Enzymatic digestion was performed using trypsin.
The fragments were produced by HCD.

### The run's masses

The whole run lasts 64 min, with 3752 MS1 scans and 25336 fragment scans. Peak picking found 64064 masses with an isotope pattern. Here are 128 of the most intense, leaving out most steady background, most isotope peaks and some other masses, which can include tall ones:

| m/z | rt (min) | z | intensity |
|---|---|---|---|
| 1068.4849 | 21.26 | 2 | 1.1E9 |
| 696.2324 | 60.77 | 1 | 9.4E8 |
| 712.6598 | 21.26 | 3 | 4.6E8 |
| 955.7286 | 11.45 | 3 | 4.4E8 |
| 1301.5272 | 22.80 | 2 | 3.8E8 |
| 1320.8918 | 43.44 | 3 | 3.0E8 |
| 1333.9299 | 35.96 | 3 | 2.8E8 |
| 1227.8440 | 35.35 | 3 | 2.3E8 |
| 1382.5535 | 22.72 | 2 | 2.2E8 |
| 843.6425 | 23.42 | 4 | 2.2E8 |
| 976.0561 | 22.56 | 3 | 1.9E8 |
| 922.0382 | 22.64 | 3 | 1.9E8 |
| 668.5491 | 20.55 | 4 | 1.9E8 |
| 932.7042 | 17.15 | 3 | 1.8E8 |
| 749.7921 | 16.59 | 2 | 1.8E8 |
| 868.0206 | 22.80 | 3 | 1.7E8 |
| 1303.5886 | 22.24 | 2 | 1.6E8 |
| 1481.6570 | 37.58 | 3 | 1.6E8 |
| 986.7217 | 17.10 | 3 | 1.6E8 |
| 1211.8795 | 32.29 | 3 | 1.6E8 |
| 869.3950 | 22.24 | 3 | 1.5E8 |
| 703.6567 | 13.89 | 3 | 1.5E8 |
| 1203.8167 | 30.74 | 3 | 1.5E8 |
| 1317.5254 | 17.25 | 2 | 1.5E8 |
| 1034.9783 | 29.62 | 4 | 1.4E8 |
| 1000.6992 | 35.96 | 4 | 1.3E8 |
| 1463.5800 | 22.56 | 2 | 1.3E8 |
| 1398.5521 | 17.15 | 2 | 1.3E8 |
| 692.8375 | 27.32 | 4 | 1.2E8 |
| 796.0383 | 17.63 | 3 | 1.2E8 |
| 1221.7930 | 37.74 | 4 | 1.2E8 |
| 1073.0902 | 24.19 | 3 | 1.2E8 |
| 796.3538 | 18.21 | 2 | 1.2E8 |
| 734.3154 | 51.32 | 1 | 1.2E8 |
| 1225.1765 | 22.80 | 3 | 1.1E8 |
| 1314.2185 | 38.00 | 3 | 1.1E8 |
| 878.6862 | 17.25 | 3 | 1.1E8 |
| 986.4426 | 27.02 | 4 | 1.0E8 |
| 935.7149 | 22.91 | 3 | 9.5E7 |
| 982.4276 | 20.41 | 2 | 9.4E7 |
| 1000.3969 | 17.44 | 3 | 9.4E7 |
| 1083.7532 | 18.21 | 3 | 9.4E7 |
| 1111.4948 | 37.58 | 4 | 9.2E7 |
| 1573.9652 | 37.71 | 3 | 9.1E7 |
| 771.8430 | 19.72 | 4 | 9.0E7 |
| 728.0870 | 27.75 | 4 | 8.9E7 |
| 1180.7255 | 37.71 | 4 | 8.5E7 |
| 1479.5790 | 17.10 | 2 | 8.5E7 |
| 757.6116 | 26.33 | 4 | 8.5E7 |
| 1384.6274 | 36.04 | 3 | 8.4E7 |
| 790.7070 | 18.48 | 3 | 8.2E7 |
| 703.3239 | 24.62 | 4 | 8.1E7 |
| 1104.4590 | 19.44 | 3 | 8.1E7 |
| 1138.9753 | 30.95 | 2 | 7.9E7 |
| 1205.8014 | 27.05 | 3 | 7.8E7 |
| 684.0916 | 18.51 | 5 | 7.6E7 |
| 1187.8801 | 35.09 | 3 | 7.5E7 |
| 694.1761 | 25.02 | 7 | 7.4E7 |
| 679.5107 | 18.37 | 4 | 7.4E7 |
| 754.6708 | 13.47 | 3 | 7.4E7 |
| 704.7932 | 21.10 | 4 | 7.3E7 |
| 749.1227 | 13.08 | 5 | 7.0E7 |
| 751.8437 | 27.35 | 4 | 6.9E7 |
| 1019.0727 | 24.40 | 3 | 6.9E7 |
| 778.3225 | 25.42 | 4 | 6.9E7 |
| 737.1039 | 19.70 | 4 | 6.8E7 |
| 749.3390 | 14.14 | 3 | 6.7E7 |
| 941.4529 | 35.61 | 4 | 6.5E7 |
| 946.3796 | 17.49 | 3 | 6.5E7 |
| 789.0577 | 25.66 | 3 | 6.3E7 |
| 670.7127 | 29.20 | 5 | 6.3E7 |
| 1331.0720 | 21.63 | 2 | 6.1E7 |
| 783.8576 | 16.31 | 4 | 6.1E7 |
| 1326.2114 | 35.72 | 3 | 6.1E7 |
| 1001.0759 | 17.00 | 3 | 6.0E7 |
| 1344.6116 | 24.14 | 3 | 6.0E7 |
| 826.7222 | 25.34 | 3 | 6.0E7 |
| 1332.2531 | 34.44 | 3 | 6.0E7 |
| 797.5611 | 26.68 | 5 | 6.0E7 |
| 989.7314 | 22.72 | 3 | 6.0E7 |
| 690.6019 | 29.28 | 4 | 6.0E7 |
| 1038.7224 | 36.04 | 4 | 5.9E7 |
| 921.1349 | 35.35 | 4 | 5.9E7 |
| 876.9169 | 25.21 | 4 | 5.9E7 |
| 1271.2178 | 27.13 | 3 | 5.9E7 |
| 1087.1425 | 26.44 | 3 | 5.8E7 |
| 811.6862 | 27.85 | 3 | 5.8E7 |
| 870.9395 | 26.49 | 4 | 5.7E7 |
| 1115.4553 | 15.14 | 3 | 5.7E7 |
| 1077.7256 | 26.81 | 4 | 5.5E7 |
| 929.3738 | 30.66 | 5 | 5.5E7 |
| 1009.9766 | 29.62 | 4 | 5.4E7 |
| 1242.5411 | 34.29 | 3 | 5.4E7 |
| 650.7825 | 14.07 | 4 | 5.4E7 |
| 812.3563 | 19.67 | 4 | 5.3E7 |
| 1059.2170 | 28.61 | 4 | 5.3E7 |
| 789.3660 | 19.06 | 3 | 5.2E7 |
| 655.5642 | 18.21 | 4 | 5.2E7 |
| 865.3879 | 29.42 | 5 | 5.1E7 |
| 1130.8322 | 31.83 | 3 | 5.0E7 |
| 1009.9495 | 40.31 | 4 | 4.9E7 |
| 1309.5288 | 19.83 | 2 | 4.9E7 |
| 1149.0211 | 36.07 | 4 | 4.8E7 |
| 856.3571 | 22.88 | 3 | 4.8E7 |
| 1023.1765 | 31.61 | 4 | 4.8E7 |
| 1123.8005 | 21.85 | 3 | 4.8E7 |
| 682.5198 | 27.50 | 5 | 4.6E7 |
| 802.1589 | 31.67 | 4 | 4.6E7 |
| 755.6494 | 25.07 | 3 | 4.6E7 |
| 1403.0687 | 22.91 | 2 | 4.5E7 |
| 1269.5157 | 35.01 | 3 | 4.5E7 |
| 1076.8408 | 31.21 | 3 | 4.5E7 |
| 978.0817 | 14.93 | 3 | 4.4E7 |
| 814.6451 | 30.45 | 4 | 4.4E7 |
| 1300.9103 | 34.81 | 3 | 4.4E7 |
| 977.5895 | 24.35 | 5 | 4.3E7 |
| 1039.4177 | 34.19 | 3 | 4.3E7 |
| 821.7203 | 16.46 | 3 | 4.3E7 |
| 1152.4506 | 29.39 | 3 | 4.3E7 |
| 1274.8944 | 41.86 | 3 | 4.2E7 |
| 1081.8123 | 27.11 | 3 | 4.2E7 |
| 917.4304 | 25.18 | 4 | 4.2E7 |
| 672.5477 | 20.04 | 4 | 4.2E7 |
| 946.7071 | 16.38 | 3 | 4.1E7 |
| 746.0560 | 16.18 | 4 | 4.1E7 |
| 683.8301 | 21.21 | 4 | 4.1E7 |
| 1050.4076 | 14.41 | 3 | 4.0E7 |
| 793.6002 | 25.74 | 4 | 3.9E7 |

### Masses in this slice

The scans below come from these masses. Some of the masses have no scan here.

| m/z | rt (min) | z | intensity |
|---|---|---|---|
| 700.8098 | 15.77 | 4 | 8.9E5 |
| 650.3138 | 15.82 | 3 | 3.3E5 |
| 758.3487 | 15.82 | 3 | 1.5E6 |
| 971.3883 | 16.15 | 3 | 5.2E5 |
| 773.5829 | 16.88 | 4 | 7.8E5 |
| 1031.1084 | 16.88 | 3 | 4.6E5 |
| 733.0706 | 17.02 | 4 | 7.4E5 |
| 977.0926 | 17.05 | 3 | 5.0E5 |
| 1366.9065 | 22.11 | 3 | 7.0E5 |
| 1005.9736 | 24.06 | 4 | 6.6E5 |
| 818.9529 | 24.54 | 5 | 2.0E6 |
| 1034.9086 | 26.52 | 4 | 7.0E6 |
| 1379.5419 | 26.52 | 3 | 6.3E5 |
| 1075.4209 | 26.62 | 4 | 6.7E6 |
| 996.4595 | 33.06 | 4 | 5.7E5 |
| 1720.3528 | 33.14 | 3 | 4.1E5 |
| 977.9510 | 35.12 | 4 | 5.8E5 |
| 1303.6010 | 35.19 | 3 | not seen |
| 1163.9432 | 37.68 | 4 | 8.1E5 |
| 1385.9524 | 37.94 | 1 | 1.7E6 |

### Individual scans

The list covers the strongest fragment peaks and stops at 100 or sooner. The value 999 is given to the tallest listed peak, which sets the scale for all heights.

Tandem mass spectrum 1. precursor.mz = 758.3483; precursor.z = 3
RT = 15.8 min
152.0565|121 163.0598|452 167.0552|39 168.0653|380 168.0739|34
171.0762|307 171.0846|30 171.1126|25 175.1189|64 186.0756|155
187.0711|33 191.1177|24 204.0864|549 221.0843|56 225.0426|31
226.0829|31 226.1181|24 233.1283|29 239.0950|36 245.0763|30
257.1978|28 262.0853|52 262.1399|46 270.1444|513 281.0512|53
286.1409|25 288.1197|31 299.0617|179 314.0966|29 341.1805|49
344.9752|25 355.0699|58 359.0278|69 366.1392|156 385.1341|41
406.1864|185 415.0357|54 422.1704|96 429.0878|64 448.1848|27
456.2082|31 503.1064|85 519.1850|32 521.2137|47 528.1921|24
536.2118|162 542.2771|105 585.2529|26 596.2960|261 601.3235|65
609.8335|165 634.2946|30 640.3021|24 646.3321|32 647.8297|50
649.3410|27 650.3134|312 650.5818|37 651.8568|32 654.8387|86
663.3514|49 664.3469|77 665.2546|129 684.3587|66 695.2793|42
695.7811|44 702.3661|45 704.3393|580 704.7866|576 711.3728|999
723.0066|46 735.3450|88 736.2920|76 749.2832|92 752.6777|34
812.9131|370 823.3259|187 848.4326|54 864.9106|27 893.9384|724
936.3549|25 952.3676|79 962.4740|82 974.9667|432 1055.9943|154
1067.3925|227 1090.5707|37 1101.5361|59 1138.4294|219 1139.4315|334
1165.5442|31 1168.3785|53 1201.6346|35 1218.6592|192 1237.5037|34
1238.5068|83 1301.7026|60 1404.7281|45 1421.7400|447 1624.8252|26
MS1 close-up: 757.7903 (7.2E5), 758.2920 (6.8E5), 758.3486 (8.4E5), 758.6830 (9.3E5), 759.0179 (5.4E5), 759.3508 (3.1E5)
Peptide candidates:
  KKN(HexNAc2Hex4)ITLDC(cam)AR: 90%
Labelled peaks: 175.1189 -> y1 | 406.1864 -> y3 | 521.2137 -> y4 | 634.2946 -> y5 | 735.3450 -> y6 | 848.4326 -> y7 | 962.4740 -> y8 | 1090.5707 -> y9 | 257.1978 -> b2 | 168.0653 -> ox HexNAc-2H2O | 186.0756 -> ox HexNAc-H2O | 204.0864 -> ox HexNAc | 366.1392 -> ox HexHexNAc | 528.1921 -> ox Hex2HexNAc | 542.2771 -> Y2^3 | 596.2960 -> Y3^3 | 609.8335 -> Y0^2 | 650.3134 -> Y4^3 | 704.3393 -> Y5^3 | 711.3728 -> Y1^2 | 812.9131 -> Y2^2 | 893.9384 -> Y3^2 | 974.9667 -> Y4^2 | 1055.9943 -> Y5^2 | 1218.6592 -> Y0 | 1421.7400 -> Y1 | 1624.8252 -> Y2

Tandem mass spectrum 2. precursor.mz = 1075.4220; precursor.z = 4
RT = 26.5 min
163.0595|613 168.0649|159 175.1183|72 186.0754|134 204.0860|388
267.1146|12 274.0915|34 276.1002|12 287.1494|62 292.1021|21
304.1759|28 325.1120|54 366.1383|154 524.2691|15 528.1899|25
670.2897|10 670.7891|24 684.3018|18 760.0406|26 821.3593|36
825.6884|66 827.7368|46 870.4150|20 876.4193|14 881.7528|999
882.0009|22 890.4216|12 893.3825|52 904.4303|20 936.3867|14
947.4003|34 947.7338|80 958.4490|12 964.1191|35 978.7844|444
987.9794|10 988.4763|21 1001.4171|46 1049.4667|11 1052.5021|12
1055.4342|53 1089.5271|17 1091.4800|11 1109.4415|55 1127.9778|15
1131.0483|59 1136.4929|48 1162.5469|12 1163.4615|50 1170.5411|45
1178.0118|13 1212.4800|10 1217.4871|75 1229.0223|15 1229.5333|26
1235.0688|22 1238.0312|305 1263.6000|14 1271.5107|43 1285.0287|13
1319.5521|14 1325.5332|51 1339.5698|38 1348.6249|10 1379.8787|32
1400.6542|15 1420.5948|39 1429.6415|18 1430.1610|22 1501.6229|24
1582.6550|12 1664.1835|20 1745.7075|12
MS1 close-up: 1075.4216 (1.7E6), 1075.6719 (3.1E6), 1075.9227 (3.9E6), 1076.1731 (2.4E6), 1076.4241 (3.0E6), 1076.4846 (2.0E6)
Peptide candidates:
  MYNC(cam)TTTHTLLDHC(cam)TFEK plus an N-glycan near 2027 Da; its composition is open: 90%
Labelled peaks: 524.2691 -> y4 | 684.3018 -> y5 | 821.3593 -> y6 | 936.3867 -> y7 | 1049.4667 -> y8 | 1162.5469 -> y9 | 1263.6000 -> y10 | 1400.6542 -> y11 | 267.1146 -> a2 | 168.0649 -> ox HexNAc-2H2O | 186.0754 -> ox HexNAc-H2O | 204.0860 -> ox HexNAc | 366.1383 -> ox HexHexNAc | 528.1899 -> ox Hex2HexNAc | 670.2897 -> Y2^4 | 825.6884 -> Y1^3 | 893.3825 -> Y2^3 | 947.4003 -> Y3^3 | 1001.4171 -> Y4^3 | 1055.4342 -> Y5^3 | 1136.4929 -> Y0^2 | 1238.0312 -> Y1^2 | 1339.5698 -> Y2^2 | 1420.5948 -> Y3^2 | 1501.6229 -> Y4^2 | 1582.6550 -> Y5^2 | 947.7338 -> Y3^3 isotope

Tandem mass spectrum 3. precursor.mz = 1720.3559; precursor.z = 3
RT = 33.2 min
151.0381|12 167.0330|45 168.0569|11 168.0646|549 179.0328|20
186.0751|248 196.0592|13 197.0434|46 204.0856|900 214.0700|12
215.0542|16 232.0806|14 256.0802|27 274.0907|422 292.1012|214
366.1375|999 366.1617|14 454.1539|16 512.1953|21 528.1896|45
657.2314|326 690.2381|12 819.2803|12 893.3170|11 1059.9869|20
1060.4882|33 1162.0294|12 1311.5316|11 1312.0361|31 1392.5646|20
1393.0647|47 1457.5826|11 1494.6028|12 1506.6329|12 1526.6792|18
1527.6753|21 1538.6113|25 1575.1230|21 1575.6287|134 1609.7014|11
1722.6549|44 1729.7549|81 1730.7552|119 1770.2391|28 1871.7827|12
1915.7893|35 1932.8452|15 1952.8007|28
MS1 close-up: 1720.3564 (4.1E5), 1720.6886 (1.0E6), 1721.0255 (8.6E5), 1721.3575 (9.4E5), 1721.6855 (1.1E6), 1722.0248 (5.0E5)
Peptide candidates: no peptide assigned

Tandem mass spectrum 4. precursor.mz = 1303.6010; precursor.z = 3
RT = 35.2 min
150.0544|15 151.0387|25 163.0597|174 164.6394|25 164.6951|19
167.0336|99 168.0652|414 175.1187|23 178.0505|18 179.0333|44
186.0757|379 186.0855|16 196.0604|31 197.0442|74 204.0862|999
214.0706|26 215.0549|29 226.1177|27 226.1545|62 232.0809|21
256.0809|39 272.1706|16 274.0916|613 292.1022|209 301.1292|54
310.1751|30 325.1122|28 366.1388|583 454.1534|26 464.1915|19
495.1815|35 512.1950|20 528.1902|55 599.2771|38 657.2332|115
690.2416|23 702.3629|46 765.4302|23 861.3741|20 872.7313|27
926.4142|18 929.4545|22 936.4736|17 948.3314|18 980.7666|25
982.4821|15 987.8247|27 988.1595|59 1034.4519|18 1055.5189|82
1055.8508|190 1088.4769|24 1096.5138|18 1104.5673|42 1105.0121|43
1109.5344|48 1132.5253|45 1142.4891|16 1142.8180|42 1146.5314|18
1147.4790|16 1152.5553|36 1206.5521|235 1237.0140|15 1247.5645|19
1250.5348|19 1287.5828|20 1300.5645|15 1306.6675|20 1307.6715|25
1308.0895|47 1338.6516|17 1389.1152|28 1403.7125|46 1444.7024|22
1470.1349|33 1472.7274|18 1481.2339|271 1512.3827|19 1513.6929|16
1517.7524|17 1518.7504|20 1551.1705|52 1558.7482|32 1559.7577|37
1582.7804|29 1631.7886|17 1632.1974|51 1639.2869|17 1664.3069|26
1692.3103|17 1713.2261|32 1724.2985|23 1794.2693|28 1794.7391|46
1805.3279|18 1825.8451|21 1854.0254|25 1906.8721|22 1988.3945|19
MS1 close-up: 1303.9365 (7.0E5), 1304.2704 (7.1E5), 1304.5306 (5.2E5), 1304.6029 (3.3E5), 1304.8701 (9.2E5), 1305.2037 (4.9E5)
Peptide candidates: unassigned

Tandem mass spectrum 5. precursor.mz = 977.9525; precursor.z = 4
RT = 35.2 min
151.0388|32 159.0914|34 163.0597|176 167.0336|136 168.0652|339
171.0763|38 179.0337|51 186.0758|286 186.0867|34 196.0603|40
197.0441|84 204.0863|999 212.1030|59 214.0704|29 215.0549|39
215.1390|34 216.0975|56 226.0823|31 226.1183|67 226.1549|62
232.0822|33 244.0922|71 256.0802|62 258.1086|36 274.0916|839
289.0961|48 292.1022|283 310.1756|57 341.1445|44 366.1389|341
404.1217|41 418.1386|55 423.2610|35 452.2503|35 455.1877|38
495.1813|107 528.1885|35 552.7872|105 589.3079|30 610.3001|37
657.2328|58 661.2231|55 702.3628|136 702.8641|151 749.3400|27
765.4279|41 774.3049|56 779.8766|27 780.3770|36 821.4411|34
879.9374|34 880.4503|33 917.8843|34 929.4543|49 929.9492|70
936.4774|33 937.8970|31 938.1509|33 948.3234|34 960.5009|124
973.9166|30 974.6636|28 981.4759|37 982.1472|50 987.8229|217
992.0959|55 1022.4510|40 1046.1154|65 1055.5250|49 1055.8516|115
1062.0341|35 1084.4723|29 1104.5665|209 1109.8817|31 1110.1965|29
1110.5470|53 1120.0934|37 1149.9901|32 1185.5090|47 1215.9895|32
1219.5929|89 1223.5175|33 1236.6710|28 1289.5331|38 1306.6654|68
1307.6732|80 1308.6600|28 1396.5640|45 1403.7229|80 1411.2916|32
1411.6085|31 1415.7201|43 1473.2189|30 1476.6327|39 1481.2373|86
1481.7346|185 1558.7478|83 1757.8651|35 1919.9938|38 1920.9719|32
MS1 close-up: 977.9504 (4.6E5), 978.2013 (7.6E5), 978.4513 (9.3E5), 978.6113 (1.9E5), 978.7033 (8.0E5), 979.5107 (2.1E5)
Peptide candidates: unassigned

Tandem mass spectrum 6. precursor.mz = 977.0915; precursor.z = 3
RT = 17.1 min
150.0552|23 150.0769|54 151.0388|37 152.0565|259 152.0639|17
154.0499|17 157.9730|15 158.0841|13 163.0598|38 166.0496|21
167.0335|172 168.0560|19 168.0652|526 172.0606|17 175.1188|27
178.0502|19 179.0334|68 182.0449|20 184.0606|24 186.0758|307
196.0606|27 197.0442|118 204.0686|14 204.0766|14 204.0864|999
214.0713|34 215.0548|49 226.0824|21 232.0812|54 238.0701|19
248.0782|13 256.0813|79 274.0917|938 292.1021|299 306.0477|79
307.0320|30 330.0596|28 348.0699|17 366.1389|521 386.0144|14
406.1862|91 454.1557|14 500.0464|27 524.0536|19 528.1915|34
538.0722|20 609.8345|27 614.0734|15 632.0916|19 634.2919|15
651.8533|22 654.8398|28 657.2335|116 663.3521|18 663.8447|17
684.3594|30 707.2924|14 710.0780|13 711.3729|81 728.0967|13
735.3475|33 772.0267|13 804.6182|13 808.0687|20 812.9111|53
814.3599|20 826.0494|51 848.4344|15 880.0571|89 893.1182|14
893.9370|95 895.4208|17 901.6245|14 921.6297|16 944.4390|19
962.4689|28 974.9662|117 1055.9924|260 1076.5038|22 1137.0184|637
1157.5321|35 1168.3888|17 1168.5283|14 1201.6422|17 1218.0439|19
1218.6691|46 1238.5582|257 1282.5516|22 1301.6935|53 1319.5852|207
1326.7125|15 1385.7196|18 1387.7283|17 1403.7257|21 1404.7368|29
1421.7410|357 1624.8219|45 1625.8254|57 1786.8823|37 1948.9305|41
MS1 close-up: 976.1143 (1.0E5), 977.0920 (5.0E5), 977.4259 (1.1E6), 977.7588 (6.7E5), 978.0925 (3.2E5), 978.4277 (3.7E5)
Peptide candidates:
  KKN(HexNAc3Hex5NeuAc1)ITLDC(cam)AR: 90%
Labelled peaks: 175.1188 -> y1 | 406.1862 -> y3 | 634.2919 -> y5 | 735.3475 -> y6 | 848.4344 -> y7 | 962.4689 -> y8 | 168.0652 -> ox HexNAc-2H2O | 186.0758 -> ox HexNAc-H2O | 204.0864 -> ox HexNAc | 274.0917 -> ox NeuAc-H2O | 292.1021 -> ox NeuAc | 366.1389 -> ox HexHexNAc | 528.1915 -> ox Hex2HexNAc | 609.8345 -> Y0^2 | 657.2335 -> ox HexHexNAcNeuAc | 711.3729 -> Y1^2 | 812.9111 -> Y2^2 | 893.9370 -> Y3^2 | 974.9662 -> Y4^2 | 1055.9924 -> Y5^2 | 1218.6691 -> Y0 | 1421.7410 -> Y1 | 1624.8219 -> Y2 | 1786.8823 -> Y3 | 1948.9305 -> Y4 | 1625.8254 -> Y2 isotope

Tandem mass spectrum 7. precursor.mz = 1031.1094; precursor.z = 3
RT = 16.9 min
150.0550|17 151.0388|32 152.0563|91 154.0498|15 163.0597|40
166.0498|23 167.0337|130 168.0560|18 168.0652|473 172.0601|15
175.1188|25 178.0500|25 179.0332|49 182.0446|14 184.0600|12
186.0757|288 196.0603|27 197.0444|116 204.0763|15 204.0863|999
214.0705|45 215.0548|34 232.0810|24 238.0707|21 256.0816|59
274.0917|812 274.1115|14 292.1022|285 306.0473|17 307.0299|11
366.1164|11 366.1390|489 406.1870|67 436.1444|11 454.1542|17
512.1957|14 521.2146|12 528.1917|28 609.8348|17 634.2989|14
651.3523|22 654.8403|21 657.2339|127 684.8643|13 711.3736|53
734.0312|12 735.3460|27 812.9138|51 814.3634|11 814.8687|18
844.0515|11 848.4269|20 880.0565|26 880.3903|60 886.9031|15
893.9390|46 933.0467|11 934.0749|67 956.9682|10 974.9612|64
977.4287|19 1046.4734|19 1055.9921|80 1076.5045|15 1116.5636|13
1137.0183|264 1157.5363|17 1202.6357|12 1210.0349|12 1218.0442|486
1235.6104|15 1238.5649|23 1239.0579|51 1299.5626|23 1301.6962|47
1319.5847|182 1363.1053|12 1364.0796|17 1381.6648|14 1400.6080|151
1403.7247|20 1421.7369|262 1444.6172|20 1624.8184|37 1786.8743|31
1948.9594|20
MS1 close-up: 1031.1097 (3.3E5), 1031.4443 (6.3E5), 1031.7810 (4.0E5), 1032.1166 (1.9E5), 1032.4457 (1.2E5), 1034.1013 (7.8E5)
Peptide candidates:
  KKNITLDC(cam)AR plus an N-glycan near 1873 Da; its composition is open: 90%
Labelled peaks: 175.1188 -> y1 | 406.1870 -> y3 | 521.2146 -> y4 | 634.2989 -> y5 | 735.3460 -> y6 | 848.4269 -> y7 | 168.0652 -> ox HexNAc-2H2O | 186.0757 -> ox HexNAc-H2O | 204.0863 -> ox HexNAc | 274.0917 -> ox NeuAc-H2O | 292.1022 -> ox NeuAc | 366.1390 -> ox HexHexNAc | 528.1917 -> ox Hex2HexNAc | 609.8348 -> Y0^2 | 657.2339 -> ox HexHexNAcNeuAc | 711.3736 -> Y1^2 | 812.9138 -> Y2^2 | 893.9390 -> Y3^2 | 974.9612 -> Y4^2 | 1055.9921 -> Y5^2 | 1421.7369 -> Y1 | 1624.8184 -> Y2 | 1786.8743 -> Y3

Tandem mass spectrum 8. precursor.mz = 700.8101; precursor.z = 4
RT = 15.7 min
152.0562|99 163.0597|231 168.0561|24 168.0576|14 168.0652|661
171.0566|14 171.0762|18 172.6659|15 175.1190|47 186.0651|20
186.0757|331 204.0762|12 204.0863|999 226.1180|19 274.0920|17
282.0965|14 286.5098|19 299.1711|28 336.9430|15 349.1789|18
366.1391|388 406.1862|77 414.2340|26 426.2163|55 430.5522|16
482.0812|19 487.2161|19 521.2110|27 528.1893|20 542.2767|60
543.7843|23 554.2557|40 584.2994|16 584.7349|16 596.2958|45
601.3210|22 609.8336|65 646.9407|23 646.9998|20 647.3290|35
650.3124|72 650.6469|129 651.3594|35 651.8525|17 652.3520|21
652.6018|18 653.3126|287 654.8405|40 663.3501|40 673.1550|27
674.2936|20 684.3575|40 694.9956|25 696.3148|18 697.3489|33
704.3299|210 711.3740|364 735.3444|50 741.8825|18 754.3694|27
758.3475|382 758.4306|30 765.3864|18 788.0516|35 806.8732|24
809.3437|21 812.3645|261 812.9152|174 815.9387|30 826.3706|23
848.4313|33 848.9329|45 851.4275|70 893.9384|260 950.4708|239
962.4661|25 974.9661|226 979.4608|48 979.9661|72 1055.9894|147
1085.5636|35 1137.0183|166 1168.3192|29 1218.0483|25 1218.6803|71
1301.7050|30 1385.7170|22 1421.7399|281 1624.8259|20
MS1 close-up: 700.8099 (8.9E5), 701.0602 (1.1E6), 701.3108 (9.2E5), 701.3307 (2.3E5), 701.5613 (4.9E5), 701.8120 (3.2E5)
Peptide candidates:
  KKN(HexNAc3Hex6)ITLDC(cam)AR: 90%
Labelled peaks: 175.1190 -> y1 | 406.1862 -> y3 | 521.2110 -> y4 | 735.3444 -> y6 | 848.4313 -> y7 | 962.4661 -> y8 | 168.0652 -> ox HexNAc-2H2O | 186.0757 -> ox HexNAc-H2O | 204.0863 -> ox HexNAc | 366.1391 -> ox HexHexNAc | 528.1893 -> ox Hex2HexNAc | 542.2767 -> Y2^3 | 596.2958 -> Y3^3 | 609.8336 -> Y0^2 | 650.3124 -> Y4^3 | 704.3299 -> Y5^3 | 711.3740 -> Y1^2 | 812.9152 -> Y2^2 | 893.9384 -> Y3^2 | 974.9661 -> Y4^2 | 1055.9894 -> Y5^2 | 1218.6803 -> Y0 | 1421.7399 -> Y1 | 1624.8259 -> Y2 | 650.6469 -> Y4^3 isotope

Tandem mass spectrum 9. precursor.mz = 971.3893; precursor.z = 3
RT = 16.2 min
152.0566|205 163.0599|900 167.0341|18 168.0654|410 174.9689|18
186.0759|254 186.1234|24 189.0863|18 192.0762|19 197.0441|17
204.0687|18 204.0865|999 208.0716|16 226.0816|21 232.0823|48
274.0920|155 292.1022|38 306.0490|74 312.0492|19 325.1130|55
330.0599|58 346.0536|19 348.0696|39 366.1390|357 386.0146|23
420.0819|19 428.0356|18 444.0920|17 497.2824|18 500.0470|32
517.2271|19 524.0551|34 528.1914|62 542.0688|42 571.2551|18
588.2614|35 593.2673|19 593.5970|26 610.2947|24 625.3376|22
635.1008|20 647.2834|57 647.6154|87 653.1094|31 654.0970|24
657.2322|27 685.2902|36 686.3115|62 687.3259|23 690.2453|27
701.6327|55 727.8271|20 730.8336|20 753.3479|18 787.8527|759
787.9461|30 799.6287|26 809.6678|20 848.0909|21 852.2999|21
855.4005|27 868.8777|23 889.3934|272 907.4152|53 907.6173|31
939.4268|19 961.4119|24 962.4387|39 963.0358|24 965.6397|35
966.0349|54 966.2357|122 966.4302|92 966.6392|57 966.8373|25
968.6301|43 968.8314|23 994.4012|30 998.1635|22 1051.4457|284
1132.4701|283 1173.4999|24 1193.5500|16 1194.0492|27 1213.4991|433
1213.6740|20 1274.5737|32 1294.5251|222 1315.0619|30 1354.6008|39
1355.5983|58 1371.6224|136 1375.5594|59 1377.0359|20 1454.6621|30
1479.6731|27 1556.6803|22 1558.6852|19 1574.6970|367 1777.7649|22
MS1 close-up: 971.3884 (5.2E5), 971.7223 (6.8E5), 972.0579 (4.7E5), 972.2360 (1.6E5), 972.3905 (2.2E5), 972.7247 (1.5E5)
Peptide candidates:
  DTGKDAVNC(cam)TYK, glycosylated (about 1541 Da of glycan, composition uncertain): 90%
Labelled peaks: 571.2551 -> y4 | 685.2902 -> y5 | 855.4005 -> y7 | 517.2271 -> b5 | 588.2614 -> b6 | 687.3259 -> b7 | 961.4119 -> b9 | 189.0863 -> a2 | 168.0654 -> ox HexNAc-2H2O | 186.0759 -> ox HexNAc-H2O | 204.0865 -> ox HexNAc | 366.1390 -> ox HexHexNAc | 528.1914 -> ox Hex2HexNAc | 593.2673 -> Y2^3 | 647.2834 -> Y3^3 | 686.3115 -> Y0^2 | 787.8527 -> Y1^2 | 889.3934 -> Y2^2 | 1051.4457 -> Y4^2 | 1132.4701 -> Y5^2 | 1371.6224 -> Y0 | 1574.6970 -> Y1 | 1777.7649 -> Y2 | 186.1234 -> internal GK | 593.5970 -> Y2^3 isotope | 647.6154 -> Y3^3 isotope

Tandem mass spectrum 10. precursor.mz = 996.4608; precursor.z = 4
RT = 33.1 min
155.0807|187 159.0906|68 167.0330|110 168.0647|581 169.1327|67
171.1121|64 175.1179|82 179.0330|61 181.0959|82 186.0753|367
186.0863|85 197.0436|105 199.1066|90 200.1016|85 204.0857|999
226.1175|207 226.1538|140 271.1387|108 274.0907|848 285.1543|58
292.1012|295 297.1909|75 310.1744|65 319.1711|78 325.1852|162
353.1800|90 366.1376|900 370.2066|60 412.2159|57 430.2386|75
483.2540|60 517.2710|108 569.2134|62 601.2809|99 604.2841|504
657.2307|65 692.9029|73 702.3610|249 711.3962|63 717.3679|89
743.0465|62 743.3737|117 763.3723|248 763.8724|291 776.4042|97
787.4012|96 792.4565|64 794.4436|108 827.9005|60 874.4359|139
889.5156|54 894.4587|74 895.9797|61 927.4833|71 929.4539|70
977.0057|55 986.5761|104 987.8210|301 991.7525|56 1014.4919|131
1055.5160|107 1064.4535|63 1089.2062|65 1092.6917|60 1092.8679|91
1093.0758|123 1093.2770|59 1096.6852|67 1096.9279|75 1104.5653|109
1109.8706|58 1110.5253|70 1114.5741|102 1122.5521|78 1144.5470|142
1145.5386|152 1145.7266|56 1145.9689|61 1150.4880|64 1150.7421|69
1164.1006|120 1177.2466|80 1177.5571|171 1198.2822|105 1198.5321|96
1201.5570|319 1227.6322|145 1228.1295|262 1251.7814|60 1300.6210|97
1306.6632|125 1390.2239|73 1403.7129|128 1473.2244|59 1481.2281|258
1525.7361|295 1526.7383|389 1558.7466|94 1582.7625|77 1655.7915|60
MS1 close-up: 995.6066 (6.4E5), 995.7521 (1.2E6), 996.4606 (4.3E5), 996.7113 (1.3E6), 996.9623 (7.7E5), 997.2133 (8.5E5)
Peptide candidates: no confident match

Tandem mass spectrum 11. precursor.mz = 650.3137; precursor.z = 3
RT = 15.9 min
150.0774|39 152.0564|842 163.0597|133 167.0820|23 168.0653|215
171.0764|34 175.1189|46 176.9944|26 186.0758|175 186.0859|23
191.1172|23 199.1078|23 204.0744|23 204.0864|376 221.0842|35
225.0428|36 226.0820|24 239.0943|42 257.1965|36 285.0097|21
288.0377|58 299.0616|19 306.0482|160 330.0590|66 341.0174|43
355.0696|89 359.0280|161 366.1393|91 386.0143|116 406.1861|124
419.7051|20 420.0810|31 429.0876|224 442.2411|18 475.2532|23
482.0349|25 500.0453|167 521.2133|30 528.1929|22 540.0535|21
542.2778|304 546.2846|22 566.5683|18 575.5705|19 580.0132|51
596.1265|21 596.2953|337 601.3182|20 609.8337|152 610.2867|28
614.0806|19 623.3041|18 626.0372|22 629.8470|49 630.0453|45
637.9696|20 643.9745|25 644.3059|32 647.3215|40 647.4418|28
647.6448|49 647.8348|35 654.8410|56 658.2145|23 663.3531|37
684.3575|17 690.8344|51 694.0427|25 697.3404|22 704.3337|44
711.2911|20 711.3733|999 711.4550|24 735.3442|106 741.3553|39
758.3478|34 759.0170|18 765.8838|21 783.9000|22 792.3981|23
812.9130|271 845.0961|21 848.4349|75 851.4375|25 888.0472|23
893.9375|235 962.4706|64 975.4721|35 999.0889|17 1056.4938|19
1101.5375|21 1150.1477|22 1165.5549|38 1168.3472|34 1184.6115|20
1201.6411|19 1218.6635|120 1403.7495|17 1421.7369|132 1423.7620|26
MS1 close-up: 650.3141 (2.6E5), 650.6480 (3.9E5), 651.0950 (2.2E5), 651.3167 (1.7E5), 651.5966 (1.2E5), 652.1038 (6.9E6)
Peptide candidates:
  KKN(HexNAc2Hex2)ITLDC(cam)AR: 90%
Labelled peaks: 175.1189 -> y1 | 406.1861 -> y3 | 521.2133 -> y4 | 735.3442 -> y6 | 848.4349 -> y7 | 962.4706 -> y8 | 257.1965 -> b2 | 168.0653 -> ox HexNAc-2H2O | 186.0758 -> ox HexNAc-H2O | 204.0864 -> ox HexNAc | 366.1393 -> ox HexHexNAc | 528.1929 -> ox Hex2HexNAc | 542.2778 -> Y2^3 | 596.2953 -> Y3^3 | 609.8337 -> Y0^2 | 711.3733 -> Y1^2 | 812.9130 -> Y2^2 | 893.9375 -> Y3^2 | 1218.6635 -> Y0 | 1421.7369 -> Y1

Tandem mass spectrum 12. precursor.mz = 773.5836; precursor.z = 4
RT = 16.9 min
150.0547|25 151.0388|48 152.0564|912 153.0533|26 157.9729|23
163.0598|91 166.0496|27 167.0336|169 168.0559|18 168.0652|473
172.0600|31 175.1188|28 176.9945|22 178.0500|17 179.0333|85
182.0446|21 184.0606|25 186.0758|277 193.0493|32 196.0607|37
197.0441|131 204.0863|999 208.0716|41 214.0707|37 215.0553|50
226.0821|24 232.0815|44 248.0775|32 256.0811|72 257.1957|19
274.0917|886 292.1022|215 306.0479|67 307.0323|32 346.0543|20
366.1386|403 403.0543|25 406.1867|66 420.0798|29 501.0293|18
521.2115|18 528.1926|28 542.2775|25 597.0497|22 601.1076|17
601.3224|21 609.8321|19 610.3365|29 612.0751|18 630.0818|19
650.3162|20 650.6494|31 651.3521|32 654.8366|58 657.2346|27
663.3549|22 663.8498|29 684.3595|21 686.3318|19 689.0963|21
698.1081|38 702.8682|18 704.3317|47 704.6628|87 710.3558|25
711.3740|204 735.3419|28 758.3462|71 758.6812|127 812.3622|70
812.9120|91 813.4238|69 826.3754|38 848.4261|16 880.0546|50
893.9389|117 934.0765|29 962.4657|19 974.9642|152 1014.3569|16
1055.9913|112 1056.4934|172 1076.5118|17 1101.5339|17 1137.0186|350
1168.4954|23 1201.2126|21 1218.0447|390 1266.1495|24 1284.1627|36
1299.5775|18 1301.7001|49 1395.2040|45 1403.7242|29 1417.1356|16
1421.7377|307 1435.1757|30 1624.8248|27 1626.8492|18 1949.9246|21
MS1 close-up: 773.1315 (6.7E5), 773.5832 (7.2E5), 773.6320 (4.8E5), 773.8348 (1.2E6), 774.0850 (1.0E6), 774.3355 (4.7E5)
Peptide candidates:
  KKN(HexNAc3Hex6NeuAc1)ITLDC(cam)AR: 90%
Labelled peaks: 175.1188 -> y1 | 406.1867 -> y3 | 521.2115 -> y4 | 735.3419 -> y6 | 848.4261 -> y7 | 962.4657 -> y8 | 257.1957 -> b2 | 168.0652 -> ox HexNAc-2H2O | 186.0758 -> ox HexNAc-H2O | 204.0863 -> ox HexNAc | 274.0917 -> ox NeuAc-H2O | 292.1022 -> ox NeuAc | 366.1386 -> ox HexHexNAc | 528.1926 -> ox Hex2HexNAc | 542.2775 -> Y2^3 | 609.8321 -> Y0^2 | 650.3162 -> Y4^3 | 657.2346 -> ox HexHexNAcNeuAc | 704.3317 -> Y5^3 | 711.3740 -> Y1^2 | 812.9120 -> Y2^2 | 893.9389 -> Y3^2 | 974.9642 -> Y4^2 | 1055.9913 -> Y5^2 | 1421.7377 -> Y1 | 1624.8248 -> Y2 | 650.6494 -> Y4^3 isotope | 704.6628 -> Y5^3 isotope | 1056.4934 -> Y5^2 isotope

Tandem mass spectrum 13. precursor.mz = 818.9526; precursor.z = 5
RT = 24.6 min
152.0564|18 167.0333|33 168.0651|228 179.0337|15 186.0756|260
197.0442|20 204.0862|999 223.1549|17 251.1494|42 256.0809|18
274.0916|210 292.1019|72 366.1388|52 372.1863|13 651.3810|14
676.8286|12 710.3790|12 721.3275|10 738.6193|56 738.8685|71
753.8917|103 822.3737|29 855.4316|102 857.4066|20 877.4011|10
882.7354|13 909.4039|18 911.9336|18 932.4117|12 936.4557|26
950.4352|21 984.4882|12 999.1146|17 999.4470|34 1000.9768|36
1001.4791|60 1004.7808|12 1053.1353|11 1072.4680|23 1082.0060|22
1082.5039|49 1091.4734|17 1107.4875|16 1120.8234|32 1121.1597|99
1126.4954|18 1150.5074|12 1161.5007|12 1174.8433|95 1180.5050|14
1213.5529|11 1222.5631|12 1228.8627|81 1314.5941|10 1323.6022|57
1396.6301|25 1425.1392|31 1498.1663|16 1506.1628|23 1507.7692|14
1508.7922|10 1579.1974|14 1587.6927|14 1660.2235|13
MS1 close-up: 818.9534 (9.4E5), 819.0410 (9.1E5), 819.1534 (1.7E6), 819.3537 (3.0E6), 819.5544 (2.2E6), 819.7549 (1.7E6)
Peptide candidates: not identified

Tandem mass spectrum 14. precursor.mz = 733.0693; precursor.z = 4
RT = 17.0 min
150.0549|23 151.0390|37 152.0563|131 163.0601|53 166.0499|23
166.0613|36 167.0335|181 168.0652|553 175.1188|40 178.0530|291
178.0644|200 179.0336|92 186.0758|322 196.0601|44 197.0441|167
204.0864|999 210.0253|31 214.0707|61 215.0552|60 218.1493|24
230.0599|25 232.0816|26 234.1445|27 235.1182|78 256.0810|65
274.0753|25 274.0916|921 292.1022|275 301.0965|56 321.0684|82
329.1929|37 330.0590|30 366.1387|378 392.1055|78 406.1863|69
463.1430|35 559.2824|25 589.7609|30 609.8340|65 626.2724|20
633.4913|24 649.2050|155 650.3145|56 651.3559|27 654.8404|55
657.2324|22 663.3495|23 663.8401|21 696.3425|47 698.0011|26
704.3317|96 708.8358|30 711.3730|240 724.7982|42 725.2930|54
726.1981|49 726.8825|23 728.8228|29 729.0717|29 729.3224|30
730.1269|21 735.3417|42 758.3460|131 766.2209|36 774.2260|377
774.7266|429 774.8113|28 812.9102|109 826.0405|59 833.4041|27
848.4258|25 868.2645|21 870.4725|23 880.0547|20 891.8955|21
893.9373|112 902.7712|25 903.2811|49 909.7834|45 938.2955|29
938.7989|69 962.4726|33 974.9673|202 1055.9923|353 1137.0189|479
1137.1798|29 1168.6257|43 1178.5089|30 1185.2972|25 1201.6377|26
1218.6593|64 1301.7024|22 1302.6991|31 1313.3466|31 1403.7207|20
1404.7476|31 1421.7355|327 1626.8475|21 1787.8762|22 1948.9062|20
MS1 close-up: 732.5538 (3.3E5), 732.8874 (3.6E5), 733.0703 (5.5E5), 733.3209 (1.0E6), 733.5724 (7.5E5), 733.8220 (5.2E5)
Peptide candidates:
  KKN(HexNAc3Hex5NeuAc1)ITLDC(cam)AR: 90%
Labelled peaks: 175.1188 -> y1 | 406.1863 -> y3 | 735.3417 -> y6 | 848.4258 -> y7 | 962.4726 -> y8 | 168.0652 -> ox HexNAc-2H2O | 186.0758 -> ox HexNAc-H2O | 204.0864 -> ox HexNAc | 274.0916 -> ox NeuAc-H2O | 292.1022 -> ox NeuAc | 366.1387 -> ox HexHexNAc | 609.8340 -> Y0^2 | 650.3145 -> Y4^3 | 657.2324 -> ox HexHexNAcNeuAc | 704.3317 -> Y5^3 | 711.3730 -> Y1^2 | 812.9102 -> Y2^2 | 893.9373 -> Y3^2 | 974.9673 -> Y4^2 | 1055.9923 -> Y5^2 | 1218.6593 -> Y0 | 1421.7355 -> Y1

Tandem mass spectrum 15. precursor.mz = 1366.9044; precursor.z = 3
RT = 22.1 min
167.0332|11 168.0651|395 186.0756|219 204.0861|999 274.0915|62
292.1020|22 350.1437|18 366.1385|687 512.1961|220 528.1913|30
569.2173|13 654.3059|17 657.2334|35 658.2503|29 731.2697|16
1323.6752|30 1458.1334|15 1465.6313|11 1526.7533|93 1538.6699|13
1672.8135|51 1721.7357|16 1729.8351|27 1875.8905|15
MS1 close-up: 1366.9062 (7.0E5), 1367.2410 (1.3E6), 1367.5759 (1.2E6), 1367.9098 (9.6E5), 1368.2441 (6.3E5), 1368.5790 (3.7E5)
Peptide candidates: no confident match

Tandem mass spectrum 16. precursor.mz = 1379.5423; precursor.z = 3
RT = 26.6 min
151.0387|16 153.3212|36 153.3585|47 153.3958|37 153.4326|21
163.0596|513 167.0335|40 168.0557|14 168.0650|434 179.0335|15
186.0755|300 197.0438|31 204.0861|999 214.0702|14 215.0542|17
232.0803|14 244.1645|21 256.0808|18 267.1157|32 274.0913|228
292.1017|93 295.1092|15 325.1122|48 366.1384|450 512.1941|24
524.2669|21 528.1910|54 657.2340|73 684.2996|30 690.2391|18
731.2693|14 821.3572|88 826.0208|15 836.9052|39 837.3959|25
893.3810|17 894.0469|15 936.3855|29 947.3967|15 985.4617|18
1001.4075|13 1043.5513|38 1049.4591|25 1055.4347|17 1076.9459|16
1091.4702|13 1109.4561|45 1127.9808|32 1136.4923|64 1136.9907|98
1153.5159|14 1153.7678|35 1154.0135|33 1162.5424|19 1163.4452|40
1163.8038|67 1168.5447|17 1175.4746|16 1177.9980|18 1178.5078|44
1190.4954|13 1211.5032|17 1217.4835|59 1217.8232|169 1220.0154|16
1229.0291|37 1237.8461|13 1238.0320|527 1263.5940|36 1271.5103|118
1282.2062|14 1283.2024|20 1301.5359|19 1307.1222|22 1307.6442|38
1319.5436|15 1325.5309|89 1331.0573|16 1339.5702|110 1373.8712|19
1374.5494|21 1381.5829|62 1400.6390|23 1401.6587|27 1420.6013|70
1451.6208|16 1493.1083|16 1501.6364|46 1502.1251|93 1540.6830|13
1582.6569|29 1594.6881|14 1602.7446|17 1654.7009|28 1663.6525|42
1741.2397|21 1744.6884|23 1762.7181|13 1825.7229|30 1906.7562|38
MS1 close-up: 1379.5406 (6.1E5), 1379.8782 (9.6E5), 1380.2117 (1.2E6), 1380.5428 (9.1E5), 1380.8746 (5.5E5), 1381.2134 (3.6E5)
Peptide candidates:
  MYNC(cam)TTTHTLLDHC(cam)TFEK, glycosylated (about 1865 Da of glycan, composition uncertain): 90%
Labelled peaks: 524.2669 -> y4 | 684.2996 -> y5 | 821.3572 -> y6 | 936.3855 -> y7 | 1049.4591 -> y8 | 1162.5424 -> y9 | 1263.5940 -> y10 | 1400.6390 -> y11 | 1602.7446 -> y13 | 295.1092 -> b2 | 1451.6208 -> b12 | 267.1157 -> a2 | 168.0650 -> ox HexNAc-2H2O | 186.0755 -> ox HexNAc-H2O | 204.0861 -> ox HexNAc | 366.1384 -> ox HexHexNAc | 528.1910 -> ox Hex2HexNAc | 893.3810 -> Y2^3 | 947.3967 -> Y3^3 | 1001.4075 -> Y4^3 | 1055.4347 -> Y5^3 | 1136.4923 -> Y0^2 | 1238.0320 -> Y1^2 | 1339.5702 -> Y2^2 | 1420.6013 -> Y3^2 | 1501.6364 -> Y4^2 | 1582.6569 -> Y5^2 | 1136.9907 -> Y0^2 isotope | 1502.1251 -> Y4^2 isotope

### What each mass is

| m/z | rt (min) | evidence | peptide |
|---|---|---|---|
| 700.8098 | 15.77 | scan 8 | KKN(HexNAc3Hex6)ITLDC(cam)AR |
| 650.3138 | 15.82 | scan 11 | KKN(HexNAc2Hex2)ITLDC(cam)AR |
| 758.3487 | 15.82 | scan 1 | KKN(HexNAc2Hex4)ITLDC(cam)AR |
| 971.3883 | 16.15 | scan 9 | DTGKDAVNC(cam)TYK carrying about 1541 Da of N-glycan of unsettled composition |
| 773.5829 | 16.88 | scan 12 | KKN(HexNAc3Hex6NeuAc1)ITLDC(cam)AR |
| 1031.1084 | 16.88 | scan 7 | KKNITLDC(cam)AR plus an N-glycan near 1873 Da; its composition is open |
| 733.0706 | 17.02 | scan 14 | KKN(HexNAc3Hex5NeuAc1)ITLDC(cam)AR |
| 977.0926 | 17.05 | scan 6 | KKN(HexNAc3Hex5NeuAc1)ITLDC(cam)AR |
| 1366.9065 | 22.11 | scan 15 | unknown |
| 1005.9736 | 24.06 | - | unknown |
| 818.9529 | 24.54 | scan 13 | unknown |
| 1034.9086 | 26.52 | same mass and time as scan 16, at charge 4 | MYNC(cam)TTTHTLLDHC(cam)TFEK carrying about 1865 Da of N-glycan of unsettled composition |
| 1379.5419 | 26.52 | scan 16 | MYNC(cam)TTTHTLLDHC(cam)TFEK, glycosylated (about 1865 Da of glycan, composition uncertain) |
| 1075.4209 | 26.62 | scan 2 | MYNC(cam)TTTHTLLDHC(cam)TFEK, glycosylated (about 2027 Da of glycan, composition uncertain) |
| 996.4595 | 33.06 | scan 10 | unknown |
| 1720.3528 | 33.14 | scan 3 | unknown |
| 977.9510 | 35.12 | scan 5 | unknown |
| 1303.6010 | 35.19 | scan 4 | unknown |
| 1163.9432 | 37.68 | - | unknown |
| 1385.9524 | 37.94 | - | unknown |